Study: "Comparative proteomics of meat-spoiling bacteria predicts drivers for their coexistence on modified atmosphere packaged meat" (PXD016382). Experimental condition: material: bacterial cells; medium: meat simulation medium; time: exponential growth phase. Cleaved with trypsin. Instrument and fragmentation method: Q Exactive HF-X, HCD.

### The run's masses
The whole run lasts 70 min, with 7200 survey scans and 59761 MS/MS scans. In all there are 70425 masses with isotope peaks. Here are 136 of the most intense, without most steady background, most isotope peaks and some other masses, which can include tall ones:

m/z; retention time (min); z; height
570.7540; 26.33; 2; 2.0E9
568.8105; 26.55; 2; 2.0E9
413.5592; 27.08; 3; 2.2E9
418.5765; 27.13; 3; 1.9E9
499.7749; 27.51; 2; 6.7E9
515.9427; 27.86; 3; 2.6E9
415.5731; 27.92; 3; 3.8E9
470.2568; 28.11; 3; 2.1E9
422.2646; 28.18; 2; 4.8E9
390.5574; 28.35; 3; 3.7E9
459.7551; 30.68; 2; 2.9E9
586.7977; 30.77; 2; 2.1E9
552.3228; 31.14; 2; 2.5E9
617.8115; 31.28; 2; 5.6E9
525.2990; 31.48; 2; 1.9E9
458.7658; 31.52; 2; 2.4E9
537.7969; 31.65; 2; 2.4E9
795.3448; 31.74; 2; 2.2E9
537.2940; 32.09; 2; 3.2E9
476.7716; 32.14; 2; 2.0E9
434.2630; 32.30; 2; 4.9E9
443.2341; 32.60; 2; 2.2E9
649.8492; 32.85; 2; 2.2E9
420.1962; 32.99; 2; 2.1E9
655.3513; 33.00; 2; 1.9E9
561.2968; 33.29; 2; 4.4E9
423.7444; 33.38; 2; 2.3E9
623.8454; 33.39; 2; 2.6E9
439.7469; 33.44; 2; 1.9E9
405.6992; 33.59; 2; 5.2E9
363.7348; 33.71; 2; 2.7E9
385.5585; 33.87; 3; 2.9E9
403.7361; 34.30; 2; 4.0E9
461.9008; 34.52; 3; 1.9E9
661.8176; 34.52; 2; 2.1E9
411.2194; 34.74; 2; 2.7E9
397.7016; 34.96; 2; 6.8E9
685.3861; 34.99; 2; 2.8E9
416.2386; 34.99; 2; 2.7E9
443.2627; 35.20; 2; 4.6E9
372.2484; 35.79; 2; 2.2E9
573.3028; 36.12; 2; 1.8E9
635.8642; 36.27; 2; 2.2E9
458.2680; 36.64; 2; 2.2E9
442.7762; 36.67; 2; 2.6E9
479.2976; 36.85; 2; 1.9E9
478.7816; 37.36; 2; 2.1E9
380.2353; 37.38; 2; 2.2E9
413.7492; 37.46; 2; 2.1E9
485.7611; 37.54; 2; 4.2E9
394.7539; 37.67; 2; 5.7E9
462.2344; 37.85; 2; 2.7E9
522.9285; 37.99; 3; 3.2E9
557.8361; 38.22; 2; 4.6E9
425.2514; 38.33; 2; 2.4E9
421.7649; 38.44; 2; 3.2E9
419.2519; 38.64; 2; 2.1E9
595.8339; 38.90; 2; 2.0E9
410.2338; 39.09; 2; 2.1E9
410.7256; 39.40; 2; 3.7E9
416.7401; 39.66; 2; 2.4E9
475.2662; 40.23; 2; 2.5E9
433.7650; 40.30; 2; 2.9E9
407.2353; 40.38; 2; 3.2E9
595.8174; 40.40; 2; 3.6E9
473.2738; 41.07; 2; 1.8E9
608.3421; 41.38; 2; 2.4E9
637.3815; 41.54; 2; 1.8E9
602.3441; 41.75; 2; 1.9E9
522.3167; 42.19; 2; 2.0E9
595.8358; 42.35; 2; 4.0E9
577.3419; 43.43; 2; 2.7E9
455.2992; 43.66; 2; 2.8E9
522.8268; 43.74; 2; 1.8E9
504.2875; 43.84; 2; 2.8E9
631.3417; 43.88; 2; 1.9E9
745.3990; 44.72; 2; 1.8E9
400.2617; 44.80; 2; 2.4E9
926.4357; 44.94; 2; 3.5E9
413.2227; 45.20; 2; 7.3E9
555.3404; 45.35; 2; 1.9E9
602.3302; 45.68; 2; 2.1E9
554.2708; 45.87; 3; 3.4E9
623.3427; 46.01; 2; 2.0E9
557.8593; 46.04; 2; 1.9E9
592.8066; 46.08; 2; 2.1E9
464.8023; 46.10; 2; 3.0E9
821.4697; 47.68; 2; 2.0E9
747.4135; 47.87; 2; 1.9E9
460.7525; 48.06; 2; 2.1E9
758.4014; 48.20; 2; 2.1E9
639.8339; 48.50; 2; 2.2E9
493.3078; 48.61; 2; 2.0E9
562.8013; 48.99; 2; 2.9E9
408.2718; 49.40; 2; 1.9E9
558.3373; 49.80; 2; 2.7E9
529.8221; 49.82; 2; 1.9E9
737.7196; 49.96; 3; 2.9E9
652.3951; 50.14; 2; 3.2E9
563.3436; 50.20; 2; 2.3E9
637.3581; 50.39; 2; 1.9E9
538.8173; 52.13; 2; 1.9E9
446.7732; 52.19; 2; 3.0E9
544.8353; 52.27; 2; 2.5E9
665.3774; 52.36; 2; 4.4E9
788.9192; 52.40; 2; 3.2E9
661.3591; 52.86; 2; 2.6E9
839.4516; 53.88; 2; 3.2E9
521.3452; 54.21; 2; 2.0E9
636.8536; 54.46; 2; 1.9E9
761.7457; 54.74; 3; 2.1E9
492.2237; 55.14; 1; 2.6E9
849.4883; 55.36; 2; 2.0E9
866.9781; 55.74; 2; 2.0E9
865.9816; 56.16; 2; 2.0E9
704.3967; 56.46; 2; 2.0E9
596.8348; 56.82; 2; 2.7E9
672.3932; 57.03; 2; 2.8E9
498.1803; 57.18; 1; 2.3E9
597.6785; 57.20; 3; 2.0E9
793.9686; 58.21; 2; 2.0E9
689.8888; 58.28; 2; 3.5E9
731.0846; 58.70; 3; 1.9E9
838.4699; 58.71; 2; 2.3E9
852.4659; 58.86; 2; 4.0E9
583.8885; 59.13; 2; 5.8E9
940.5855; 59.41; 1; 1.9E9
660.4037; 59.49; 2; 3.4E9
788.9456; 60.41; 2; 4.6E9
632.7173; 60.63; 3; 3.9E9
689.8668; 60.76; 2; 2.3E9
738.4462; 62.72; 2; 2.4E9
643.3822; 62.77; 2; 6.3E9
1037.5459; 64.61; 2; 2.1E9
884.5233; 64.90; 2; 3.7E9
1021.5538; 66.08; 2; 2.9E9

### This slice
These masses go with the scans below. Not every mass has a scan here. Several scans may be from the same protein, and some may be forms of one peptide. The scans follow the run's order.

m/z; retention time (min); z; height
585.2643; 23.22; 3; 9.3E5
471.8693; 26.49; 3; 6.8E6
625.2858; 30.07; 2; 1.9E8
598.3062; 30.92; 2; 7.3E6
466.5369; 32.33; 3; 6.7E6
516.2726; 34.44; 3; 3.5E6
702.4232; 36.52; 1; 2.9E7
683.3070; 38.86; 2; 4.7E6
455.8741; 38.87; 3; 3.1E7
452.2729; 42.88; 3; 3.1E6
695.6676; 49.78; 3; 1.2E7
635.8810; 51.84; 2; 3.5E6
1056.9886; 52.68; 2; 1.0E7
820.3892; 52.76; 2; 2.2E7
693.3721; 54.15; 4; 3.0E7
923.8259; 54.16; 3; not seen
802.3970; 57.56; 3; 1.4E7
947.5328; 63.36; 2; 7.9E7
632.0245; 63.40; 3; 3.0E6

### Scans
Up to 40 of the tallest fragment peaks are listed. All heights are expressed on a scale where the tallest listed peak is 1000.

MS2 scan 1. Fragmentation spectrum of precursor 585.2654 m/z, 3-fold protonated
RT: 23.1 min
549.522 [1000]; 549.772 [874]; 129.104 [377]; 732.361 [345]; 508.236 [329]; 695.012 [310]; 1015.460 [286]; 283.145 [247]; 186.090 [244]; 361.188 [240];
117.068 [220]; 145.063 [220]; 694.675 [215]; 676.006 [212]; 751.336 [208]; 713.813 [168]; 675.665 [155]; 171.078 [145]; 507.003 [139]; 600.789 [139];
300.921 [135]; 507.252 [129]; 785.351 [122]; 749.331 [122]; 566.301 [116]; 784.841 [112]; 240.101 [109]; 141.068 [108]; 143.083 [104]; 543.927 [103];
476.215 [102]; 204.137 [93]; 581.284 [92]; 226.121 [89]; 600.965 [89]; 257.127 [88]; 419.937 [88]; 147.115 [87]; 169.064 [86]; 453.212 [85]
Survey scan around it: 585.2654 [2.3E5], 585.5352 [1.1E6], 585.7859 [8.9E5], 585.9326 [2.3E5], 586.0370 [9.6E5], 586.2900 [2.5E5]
Putative peptide: ANAAENTDDKSTEEMK (confidence 90%)
From: histidine kinase (BTBSAS_10265, A0A2X0QCL4)
Annotation: 147.12 (y1); 713.81 (y12 2+); 749.33 (y13 2+); 784.84 (y14 2+); 186.09 (b2); 257.13 (b3); 129.10 (y1-H2O); 169.06 (b2-NH3); 240.10 (b3-NH3)

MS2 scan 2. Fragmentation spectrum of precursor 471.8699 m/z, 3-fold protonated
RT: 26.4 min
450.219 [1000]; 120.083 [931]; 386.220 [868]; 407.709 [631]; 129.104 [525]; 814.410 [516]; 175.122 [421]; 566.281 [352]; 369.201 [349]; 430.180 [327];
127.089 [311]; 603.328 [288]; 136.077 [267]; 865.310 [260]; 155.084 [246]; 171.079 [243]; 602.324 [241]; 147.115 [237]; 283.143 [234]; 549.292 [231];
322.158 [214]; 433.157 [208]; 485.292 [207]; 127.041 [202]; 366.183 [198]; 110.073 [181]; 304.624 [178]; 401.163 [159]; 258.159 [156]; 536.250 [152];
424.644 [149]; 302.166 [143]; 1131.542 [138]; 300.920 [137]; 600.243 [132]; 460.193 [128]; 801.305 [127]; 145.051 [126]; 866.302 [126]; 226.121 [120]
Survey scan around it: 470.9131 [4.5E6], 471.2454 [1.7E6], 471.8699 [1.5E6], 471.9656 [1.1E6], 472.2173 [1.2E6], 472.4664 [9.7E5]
Putative peptide: MM(diox)HGFNDVQM(ox)R (confidence 20%); else M(diox)MHGFNDVQM(ox)R (confidence 15%)
Same sequence; the site is what is uncertain.
From: Component of an iron-sulfur oxidase (lutB, A0A1D2KNF7), if the peptide is right
Annotation, assuming the first: 175.12 (y1); 322.16 (y2); 450.22 (y3); 549.29 (y4); 865.31 (b7); 433.16 (b7 2+); 258.16 (y2-CH4SO); 386.22 (y3-CH4SO); 485.29 (y4-CH4SO); 424.64 (b7-NH3 2+); 110.07 (immonium H); 120.08 (immonium F)

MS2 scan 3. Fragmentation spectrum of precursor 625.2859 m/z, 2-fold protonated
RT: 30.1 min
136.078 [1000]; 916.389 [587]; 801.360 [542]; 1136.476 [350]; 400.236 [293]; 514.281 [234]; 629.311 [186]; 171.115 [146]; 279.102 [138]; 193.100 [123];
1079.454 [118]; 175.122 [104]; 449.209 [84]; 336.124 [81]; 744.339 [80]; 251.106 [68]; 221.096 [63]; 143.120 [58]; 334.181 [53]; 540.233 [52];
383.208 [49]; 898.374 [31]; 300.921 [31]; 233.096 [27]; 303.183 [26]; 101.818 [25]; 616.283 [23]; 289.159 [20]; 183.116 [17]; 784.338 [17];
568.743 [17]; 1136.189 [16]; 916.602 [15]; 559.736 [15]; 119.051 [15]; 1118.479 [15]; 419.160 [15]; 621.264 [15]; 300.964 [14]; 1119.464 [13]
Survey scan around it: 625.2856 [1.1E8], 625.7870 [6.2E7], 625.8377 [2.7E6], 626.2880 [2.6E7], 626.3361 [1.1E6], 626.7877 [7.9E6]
Putative peptide: LGYDGDDNPQR (confidence 99%)
From: Component of an iron-sulfur oxidase (lutB, A0A1D2KNF7)
Annotation: 175.12 (y1); 303.18 (y2); 400.24 (y3); 514.28 (y4); 629.31 (y5); 744.34 (y6); 801.36 (y7); 916.39 (y8); 1079.45 (y9); 540.23 (y9 2+); 1136.48 (y10); 568.74 (y10 2+); 171.12 (b2); 334.18 (b3); 449.21 (b4); 621.26 (b6); 383.21 (y3-NH3); 784.34 (y7-NH3); 898.37 (y8-H2O); 559.74 (y10-H2O 2+); 143.12 (a2); 616.28 (prec-H2O 2+); 193.10 (internal-GY-CO); 221.10 (internal-GY); 251.11 (internal-YD-CO); 279.10 (internal-YD); 336.12 (internal-GYD); 136.08 (immonium Y)

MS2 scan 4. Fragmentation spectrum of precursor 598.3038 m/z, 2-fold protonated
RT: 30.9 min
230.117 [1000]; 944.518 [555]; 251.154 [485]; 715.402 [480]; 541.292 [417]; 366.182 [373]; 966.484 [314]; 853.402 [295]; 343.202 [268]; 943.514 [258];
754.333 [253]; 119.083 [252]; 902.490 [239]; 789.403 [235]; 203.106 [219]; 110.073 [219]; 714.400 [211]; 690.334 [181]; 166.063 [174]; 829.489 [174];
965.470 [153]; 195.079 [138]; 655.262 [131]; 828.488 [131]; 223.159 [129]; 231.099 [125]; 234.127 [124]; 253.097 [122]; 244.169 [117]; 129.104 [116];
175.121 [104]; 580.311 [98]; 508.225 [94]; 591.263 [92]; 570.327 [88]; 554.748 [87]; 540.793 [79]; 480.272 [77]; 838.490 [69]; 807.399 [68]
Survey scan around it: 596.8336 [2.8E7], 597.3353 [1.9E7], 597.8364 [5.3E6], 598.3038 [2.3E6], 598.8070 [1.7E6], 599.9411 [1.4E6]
Putative peptide: TQIVVM(ox)GM(ox)ER (confidence 99%)
From: Component of an iron-sulfur oxidase (lutB, A0A1D2KNF7)
Annotation: 175.12 (y1); 508.23 (y4); 655.26 (y5); 754.33 (y6); 853.40 (y7); 966.48 (y8); 230.12 (b2); 343.20 (b3); 591.26 (y5-CH4SO); 690.33 (y6-CH4SO); 789.40 (y7-CH4SO); 902.49 (y8-CH4SO)

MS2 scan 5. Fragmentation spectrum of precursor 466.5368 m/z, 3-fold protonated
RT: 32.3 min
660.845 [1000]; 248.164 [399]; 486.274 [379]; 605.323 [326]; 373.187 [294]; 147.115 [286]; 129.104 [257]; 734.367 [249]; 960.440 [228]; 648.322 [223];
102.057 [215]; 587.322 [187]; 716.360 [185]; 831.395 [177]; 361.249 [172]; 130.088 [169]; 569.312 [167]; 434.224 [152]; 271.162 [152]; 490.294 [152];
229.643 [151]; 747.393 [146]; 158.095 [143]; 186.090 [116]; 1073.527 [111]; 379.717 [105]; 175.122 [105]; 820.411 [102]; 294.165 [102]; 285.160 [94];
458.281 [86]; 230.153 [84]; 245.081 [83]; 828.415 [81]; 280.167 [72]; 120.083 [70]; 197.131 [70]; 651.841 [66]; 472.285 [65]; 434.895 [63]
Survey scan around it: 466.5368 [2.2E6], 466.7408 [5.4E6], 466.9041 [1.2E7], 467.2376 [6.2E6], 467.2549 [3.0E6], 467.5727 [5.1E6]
Putative peptide: M(ox)M(ox)HGFNDVQMR (confidence 85%)
From: Component of an iron-sulfur oxidase (lutB, A0A1D2KNF7)
Annotation: 175.12 (y1); 434.22 (y3); 648.32 (y5); 245.08 (b4 2+); 158.10 (y1-NH3); 120.08 (immonium F)

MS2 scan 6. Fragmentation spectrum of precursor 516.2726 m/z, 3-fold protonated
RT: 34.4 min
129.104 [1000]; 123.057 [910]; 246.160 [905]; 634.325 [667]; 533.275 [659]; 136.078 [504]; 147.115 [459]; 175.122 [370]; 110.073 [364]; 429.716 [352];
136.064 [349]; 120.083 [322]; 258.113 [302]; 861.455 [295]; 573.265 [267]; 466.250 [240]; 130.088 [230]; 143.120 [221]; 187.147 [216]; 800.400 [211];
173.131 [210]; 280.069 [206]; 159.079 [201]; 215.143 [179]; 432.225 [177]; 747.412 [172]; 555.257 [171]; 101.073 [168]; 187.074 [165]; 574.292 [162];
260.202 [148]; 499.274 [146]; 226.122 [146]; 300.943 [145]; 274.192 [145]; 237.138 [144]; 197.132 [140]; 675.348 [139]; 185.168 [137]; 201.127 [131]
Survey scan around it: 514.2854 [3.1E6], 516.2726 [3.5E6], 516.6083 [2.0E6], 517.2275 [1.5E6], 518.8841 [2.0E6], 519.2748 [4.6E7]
Putative peptide: NKDNTLNLTTADAR (confidence 99%)
From: histidine kinase (BTBSAS_10265, A0A2X0QCL4)
Annotation: 175.12 (y1); 246.16 (y2); 432.23 (y4); 533.28 (y5); 634.33 (y6); 747.41 (y7); 861.46 (y8); 573.27 (b5); 800.40 (b7); 226.12 (b2-NH3); 555.26 (b5-H2O); 258.11 (internal-ADA)

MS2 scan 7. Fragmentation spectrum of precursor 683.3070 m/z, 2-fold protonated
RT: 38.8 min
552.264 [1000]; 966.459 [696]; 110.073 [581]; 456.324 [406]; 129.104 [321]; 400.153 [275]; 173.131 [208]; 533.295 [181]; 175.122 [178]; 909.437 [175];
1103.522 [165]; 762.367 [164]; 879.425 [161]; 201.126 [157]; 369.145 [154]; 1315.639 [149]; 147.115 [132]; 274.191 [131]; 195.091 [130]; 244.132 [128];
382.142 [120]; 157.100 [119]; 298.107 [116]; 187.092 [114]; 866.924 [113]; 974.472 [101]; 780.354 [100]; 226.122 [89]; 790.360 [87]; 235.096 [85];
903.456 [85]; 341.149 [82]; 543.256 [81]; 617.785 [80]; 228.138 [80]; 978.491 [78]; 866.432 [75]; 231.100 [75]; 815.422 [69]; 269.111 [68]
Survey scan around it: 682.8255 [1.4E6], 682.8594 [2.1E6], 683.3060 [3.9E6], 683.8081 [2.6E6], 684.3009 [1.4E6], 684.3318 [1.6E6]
Putative peptide: MMHGFNDVQMR (confidence 99%)
From: Component of an iron-sulfur oxidase (lutB, A0A1D2KNF7)
Annotation: 175.12 (y1); 533.30 (y4); 762.37 (y6); 909.44 (y7); 966.46 (y8); 1103.52 (y9); 552.26 (y9 2+); 617.79 (y10 2+); 400.15 (b3); 543.26 (y9-H2O 2+); 382.14 (b3-H2O); 235.10 (a2); 195.09 (internal-HG); 228.14 (internal-VQ); 269.11 (internal-MH); 110.07 (immonium H)

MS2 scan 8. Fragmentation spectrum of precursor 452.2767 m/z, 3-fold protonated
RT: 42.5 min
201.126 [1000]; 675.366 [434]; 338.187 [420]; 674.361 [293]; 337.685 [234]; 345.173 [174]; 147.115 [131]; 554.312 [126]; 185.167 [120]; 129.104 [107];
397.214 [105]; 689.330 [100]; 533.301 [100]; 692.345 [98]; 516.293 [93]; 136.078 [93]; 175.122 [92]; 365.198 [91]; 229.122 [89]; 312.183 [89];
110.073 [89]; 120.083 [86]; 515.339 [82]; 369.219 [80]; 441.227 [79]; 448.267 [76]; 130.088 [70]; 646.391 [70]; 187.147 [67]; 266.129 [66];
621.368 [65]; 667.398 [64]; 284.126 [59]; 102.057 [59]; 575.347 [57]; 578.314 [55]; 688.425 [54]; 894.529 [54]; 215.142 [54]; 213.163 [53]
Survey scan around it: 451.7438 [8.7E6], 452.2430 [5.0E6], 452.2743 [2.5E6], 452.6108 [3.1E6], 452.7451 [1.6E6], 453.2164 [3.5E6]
Putative peptide: IPLHNLLIEHR (confidence 99%)
From: Component of an iron-sulfur oxidase (lutB, A0A1D2KNF7)
Annotation: 175.12 (y1); 312.18 (y2); 441.23 (y3); 554.31 (y4); 667.40 (y5); 894.53 (y7); 516.29 (y8 2+); 621.37 (y10 2+); 688.43 (b6); 102.06 (immonium E); 110.07 (immonium H)

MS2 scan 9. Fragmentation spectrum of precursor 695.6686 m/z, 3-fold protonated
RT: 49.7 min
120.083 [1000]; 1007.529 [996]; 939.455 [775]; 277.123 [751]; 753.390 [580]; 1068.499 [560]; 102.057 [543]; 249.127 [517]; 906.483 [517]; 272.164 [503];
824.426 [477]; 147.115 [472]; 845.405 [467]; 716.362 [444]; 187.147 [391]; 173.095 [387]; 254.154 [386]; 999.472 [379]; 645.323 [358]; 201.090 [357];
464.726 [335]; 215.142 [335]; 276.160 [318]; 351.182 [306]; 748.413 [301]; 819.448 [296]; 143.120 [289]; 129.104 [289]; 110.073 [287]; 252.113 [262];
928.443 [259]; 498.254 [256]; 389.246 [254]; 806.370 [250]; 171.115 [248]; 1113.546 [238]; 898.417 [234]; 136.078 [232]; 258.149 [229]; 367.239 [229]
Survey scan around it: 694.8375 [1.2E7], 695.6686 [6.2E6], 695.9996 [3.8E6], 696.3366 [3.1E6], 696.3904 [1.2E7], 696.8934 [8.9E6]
Putative peptide: GGHVFFAETAEDASNYIEK (confidence 99%)
From: Component of an iron-sulfur oxidase (lutB, A0A1D2KNF7)
Annotation: 147.12 (y1); 276.16 (y2); 389.25 (y3); 753.39 (y6); 824.43 (y7); 939.46 (y8); 1068.50 (y9); 252.11 (b3); 351.18 (b4); 498.25 (b5); 645.32 (b6); 716.36 (b7); 845.41 (b8); 129.10 (y1-H2O); 258.15 (y2-H2O); 928.44 (b9-H2O); 464.73 (b9-H2O 2+); 173.10 (internal-TA); 201.09 (internal-AE); 102.06 (immonium E); 110.07 (immonium H); 120.08 (immonium F); 136.08 (immonium Y)
Likely also present: GITITSAATTAAWK (2+), giving 171.12 (b2); 272.16 (b3); 748.41 (y7); 819.45 (y8); 906.48 (y9); 1007.53 (y10)

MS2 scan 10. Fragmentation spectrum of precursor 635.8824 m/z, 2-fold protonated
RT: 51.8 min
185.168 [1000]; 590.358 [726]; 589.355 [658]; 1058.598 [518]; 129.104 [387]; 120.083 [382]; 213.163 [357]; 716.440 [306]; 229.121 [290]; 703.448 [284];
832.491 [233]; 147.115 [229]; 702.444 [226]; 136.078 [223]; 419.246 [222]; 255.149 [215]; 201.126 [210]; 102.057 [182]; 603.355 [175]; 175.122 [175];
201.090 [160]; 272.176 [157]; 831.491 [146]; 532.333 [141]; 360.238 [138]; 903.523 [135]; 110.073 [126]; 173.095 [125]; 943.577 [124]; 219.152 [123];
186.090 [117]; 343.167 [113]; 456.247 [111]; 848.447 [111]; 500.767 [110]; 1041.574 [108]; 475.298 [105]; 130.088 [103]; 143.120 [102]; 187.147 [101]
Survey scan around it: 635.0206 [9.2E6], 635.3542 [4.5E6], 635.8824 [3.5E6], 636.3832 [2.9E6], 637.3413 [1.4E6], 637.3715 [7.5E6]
Putative peptide: VIDNLLQNTLK (confidence 90%)
From: histidine kinase (BTBSAS_10265, A0A2X0QCL4)
Annotation: 147.12 (y1); 475.30 (y4); 603.36 (y5); 716.44 (y6); 943.58 (y8); 1058.60 (y9); 213.16 (b2); 129.10 (y1-H2O); 130.09 (y1-NH3); 1041.57 (y9-NH3); 185.17 (a2); 343.17 (internal-IDN)
Likely also present: IDIKNETNAAELGIFPR (3+), giving 175.12 (y1); 229.12 (b2); 272.18 (y2); 419.25 (y3); 532.33 (y4); 589.36 (y5); 702.44 (y6)

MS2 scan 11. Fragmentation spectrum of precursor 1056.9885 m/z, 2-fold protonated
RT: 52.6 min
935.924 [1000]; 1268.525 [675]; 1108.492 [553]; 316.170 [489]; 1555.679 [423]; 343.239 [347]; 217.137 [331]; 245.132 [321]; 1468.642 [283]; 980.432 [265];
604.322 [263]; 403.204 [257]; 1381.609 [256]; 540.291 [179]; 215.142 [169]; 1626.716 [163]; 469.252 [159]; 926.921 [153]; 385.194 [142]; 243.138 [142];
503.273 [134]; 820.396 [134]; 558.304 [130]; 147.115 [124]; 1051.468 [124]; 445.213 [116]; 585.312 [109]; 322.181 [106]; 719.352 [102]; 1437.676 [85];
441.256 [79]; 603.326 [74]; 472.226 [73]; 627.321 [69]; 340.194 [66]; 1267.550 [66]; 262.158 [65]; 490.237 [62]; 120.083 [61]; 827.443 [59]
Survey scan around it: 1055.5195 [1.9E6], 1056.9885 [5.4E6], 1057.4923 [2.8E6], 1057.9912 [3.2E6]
Putative peptide: ELPFASSLC(cam)GAC(cam)TDTC(cam)PVK (confidence 99%)
From: Component of an iron-sulfur oxidase (lutB, A0A1D2KNF7)
Annotation: 147.12 (y1); 343.24 (y3); 503.27 (y4); 604.32 (y5); 719.35 (y6); 820.40 (y7); 980.43 (y8); 1051.47 (y9); 1108.49 (y10); 1268.53 (y11); 1381.61 (y12); 1468.64 (y13); 1555.68 (y14); 1626.72 (y15); 935.92 (y17 2+); 243.14 (b2); 340.19 (b3); 558.30 (b5); 926.92 (y17-H2O 2+); 322.18 (b3-H2O); 469.25 (b4-H2O); 540.29 (b5-H2O); 627.32 (b6-H2O); 827.44 (b8-H2O); 215.14 (a2); 217.14 (internal-PF-CO); 245.13 (internal-PF); 316.17 (internal-PFA); 403.20 (internal-PFAS); 490.24 (internal-PFASS); 603.33 (internal-PFASSL); 120.08 (immonium F)

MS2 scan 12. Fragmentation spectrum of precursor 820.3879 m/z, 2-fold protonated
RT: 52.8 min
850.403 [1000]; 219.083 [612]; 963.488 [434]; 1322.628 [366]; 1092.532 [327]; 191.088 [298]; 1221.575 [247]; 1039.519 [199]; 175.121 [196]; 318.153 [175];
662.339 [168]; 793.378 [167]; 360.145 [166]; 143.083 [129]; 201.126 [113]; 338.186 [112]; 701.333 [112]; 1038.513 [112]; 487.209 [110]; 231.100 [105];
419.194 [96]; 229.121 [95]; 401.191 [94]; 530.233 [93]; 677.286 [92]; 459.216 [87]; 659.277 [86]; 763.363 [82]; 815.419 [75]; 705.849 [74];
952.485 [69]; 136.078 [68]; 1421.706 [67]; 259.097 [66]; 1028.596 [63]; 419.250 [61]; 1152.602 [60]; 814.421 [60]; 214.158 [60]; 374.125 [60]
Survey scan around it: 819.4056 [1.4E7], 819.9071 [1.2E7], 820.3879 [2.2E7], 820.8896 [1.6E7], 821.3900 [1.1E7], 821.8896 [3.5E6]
Putative peptide: SMVTEEIGMNEMIR (confidence 99%)
From: Component of an iron-sulfur oxidase (lutB, A0A1D2KNF7)
Annotation: 175.12 (y1); 419.25 (y3); 662.34 (y5); 793.38 (y6); 850.40 (y7); 963.49 (y8); 1092.53 (y9); 1221.58 (y10); 1322.63 (y11); 1421.71 (y12); 219.08 (b2); 318.15 (b3); 677.29 (b6); 401.19 (b4-H2O); 530.23 (b5-H2O); 659.28 (b6-H2O); 191.09 (a2); 201.13 (internal-VT); 231.10 (internal-TE); 259.10 (internal-EE); 360.15 (internal-TEE); 459.22 (internal-VTEE)
Likely also present: IDEEISHIFSEYR (2+), giving 229.12 (b2); 338.19 (y2); 487.21 (b4); 701.33 (y5); 814.42 (y6); 1038.51 (y8)

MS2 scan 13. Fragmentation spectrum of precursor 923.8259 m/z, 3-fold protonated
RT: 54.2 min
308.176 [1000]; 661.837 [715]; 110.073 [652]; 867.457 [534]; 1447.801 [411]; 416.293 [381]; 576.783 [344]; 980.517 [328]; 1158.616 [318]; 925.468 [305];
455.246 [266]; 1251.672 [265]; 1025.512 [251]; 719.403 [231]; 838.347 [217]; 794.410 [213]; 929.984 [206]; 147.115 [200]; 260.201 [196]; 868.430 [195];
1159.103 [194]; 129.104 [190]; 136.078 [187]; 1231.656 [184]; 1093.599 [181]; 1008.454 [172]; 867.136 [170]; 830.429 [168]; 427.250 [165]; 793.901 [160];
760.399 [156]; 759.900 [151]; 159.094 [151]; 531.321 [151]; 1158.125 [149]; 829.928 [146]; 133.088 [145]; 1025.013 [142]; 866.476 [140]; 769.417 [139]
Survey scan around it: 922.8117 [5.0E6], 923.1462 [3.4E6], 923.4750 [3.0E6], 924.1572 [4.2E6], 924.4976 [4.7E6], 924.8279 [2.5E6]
Putative peptide: VAHFGSGILTSHDPVSAINFSTN(deam)GVIK (confidence 90%)
From: Component of an iron-sulfur oxidase (lutB, A0A1D2KNF7)
Annotation: 147.12 (y1); 260.20 (y2); 416.29 (y4); 531.32 (y5); 719.40 (y7); 866.48 (y8); 980.52 (y9); 1093.60 (y10); 1251.67 (y12); 1447.80 (y14); 1158.13 (y23 2+); 1231.66 (y24 2+); 308.18 (b3); 455.25 (b4); 769.42 (b8); 661.84 (b13 2+); 759.90 (b15 2+); 129.10 (y1-H2O); 794.41 (b16-H2O 2+); 829.93 (b17-H2O 2+); 427.25 (a4); 110.07 (immonium H); 760.40 (b15 2+ isotope); 830.43 (b17-H2O 2+ isotope)

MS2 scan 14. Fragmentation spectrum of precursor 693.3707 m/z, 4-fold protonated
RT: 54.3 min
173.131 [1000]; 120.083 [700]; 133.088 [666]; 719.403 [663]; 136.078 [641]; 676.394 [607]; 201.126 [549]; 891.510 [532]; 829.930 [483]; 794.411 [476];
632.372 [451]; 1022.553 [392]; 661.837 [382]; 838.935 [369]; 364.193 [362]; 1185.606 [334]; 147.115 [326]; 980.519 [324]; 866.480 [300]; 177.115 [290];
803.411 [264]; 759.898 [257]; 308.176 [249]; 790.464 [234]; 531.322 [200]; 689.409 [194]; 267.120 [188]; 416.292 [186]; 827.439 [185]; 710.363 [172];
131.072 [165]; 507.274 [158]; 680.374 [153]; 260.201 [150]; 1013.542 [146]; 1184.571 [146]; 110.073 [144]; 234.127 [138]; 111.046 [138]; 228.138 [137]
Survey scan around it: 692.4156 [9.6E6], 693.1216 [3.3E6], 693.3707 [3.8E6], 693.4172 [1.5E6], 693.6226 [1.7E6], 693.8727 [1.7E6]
Putative peptide: VAHFGSGILTSHDPVSAINFSTN(deam)GVIK isolated at M+1 (confidence 90%)
From: Component of an iron-sulfur oxidase (lutB, A0A1D2KNF7)
Annotation: 147.12 (y1); 260.20 (y2); 416.29 (y4); 531.32 (y5); 632.37 (y6); 719.40 (y7); 866.48 (y8); 980.52 (y9); 308.18 (b3); 661.84 (b13 2+); 710.36 (b14 2+); 759.90 (b15 2+); 803.41 (b16 2+); 838.94 (b17 2+); 794.41 (b16-H2O 2+); 829.93 (b17-H2O 2+); 228.14 (internal-IN); 110.07 (immonium H); 120.08 (immonium F)

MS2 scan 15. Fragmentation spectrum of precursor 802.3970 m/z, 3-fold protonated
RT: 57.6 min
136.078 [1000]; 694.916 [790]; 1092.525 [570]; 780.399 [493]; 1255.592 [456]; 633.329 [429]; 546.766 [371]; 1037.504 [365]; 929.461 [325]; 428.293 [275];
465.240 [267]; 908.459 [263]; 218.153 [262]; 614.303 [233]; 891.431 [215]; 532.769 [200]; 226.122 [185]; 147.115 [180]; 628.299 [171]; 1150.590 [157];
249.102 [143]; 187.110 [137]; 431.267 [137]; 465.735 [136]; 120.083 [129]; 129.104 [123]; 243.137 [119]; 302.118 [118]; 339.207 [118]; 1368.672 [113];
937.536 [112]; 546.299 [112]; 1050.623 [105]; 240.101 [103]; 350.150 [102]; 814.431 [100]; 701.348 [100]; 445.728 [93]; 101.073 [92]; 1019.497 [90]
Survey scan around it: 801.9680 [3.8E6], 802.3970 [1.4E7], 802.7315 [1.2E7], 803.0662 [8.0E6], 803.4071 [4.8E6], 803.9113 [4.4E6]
Putative peptide: (pyro)-QHTITHLDYYLEQFSDNVAK (confidence 99%)
From: Component of an iron-sulfur oxidase (lutB, A0A1D2KNF7)
Annotation: 147.12 (y1); 218.15 (y2); 431.27 (y4); 546.30 (y5); 633.33 (y6); 780.40 (y7); 908.46 (y8); 1037.50 (y9); 1150.59 (y10); 249.10 (b2); 350.15 (b3); 701.35 (b6); 814.43 (b7); 929.46 (b8); 1092.53 (b9); 546.77 (b9 2+); 1255.59 (b10); 628.30 (b10 2+); 1368.67 (b11); 129.10 (y1-H2O); 891.43 (y8-NH3); 445.73 (y8-H2O 2+); 1019.50 (y9-H2O); 243.14 (internal-LE); 101.07 (immonium Q); 120.08 (immonium F); 136.08 (immonium Y)

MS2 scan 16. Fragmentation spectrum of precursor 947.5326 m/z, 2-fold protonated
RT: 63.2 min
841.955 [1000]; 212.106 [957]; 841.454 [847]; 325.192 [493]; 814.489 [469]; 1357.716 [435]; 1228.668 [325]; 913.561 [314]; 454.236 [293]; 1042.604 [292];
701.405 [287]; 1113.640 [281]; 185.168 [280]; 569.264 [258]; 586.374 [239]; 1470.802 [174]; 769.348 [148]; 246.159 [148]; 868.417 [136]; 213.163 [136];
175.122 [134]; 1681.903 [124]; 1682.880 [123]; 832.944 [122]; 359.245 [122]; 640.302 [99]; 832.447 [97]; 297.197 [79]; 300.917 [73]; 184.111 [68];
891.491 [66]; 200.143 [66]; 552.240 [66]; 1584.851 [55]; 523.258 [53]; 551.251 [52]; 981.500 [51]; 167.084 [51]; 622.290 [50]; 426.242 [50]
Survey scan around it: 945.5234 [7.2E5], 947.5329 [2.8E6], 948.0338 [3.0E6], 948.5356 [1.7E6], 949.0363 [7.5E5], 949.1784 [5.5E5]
Putative peptide: IVPNIEDAEVLDNLLAR (confidence 99%)
From: Component of an iron-sulfur oxidase (lutB, A0A1D2KNF7)
Annotation: 175.12 (y1); 246.16 (y2); 359.25 (y3); 586.37 (y5); 701.41 (y6); 814.49 (y7); 913.56 (y8); 1042.60 (y9); 1113.64 (y10); 1228.67 (y11); 1357.72 (y12); 1470.80 (y13); 1584.85 (y14); 1681.90 (y15); 841.45 (y15 2+); 213.16 (b2); 981.50 (b9); 832.45 (y15-H2O 2+); 832.94 (y15-NH3 2+); 185.17 (a2); 184.11 (internal-PN-CO); 212.11 (internal-PN); 325.19 (internal-PNI); 454.24 (internal-PNIE); 569.26 (internal-PNIED); 640.30 (internal-PNIEDA); 841.96 (y15 2+ isotope)

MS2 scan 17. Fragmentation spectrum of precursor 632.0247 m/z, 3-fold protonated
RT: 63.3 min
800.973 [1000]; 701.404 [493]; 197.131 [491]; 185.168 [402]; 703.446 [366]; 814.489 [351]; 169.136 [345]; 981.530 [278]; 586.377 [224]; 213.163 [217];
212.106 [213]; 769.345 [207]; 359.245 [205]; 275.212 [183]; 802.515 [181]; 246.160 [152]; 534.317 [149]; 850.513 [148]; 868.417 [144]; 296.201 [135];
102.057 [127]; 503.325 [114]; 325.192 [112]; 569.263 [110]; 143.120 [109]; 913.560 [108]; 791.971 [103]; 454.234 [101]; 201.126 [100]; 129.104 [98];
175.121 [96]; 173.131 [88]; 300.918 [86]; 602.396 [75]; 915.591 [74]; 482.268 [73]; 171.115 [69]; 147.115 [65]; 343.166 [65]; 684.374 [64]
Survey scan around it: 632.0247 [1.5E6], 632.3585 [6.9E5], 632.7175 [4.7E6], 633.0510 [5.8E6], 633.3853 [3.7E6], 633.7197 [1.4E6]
The same neutral mass as scan 16, at another charge and at about the same time. Shared peaks include scan 16's b2, y1, y2, y3, y5, y6, y7 and y8.
Putative peptide: IVPNIEDAEVLDNLLAR (confidence 99%)
From: Component of an iron-sulfur oxidase (lutB, A0A1D2KNF7)
Annotation: 175.12 (y1); 246.16 (y2); 359.25 (y3); 586.38 (y5); 701.40 (y6); 814.49 (y7); 913.56 (y8); 213.16 (b2); 684.37 (y6-NH3); 185.17 (a2); 325.19 (internal-PNI); 343.17 (internal-LDN); 454.23 (internal-PNIE); 569.26 (internal-PNIED); 102.06 (immonium E)
Likely also present: VPVPTGSLTELVTVLDKK (3+), giving 147.12 (y1); 197.13 (b2); 275.21 (y2); 296.20 (b3); 503.33 (y4); 602.40 (y5); 703.45 (y6); 802.52 (y7)

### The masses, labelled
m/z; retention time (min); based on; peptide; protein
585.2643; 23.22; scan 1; ANAAENTDDKSTEEMK; histidine kinase (A0A2X0QCL4)
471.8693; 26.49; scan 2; MM(diox)HGFNDVQM(ox)R (only a guess); lutB, if the peptide is right
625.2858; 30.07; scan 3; LGYDGDDNPQR; lutB
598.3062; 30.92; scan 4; TQIVVM(ox)GM(ox)ER; lutB
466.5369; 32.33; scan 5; M(ox)M(ox)HGFNDVQMR; lutB
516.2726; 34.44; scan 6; NKDNTLNLTTADAR; histidine kinase (A0A2X0QCL4)
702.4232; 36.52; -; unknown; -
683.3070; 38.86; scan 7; MMHGFNDVQMR; lutB
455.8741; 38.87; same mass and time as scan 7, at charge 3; MMHGFNDVQMR; lutB
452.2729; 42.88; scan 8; IPLHNLLIEHR; lutB
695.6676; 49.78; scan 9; GGHVFFAETAEDASNYIEK; lutB
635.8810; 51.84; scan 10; VIDNLLQNTLK; histidine kinase (A0A2X0QCL4)
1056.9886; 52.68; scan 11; ELPFASSLC(cam)GAC(cam)TDTC(cam)PVK; lutB
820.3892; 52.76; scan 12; SMVTEEIGMNEMIR; lutB
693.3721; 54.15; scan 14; VAHFGSGILTSHDPVSAINFSTN(deam)GVIK isolated at M+1; lutB
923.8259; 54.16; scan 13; VAHFGSGILTSHDPVSAINFSTN(deam)GVIK; lutB
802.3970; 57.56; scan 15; (pyro)-QHTITHLDYYLEQFSDNVAK; lutB
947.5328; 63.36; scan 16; IVPNIEDAEVLDNLLAR; lutB
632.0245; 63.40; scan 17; IVPNIEDAEVLDNLLAR; lutB

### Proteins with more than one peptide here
- Scans 1, 6 and 10: 3 peptides of histidine kinase (BTBSAS_10265, A0A2X0QCL4). These scans cover residues 73-86, 94-109 and 616-626 of its 727 residues.
- Scans 3, 4, 5, 7, 8, 9, 11, 12, 13, 14, 15, 16 and 17: 10 peptides of Component of an iron-sulfur oxidase (lutB, A0A1D2KNF7). These scans cover residues 60-79, 81-99, 114-127, 175-185, 236-262, 358-387, 396-406 and 424-450 of its 494 residues. Scan 2 may belong here too.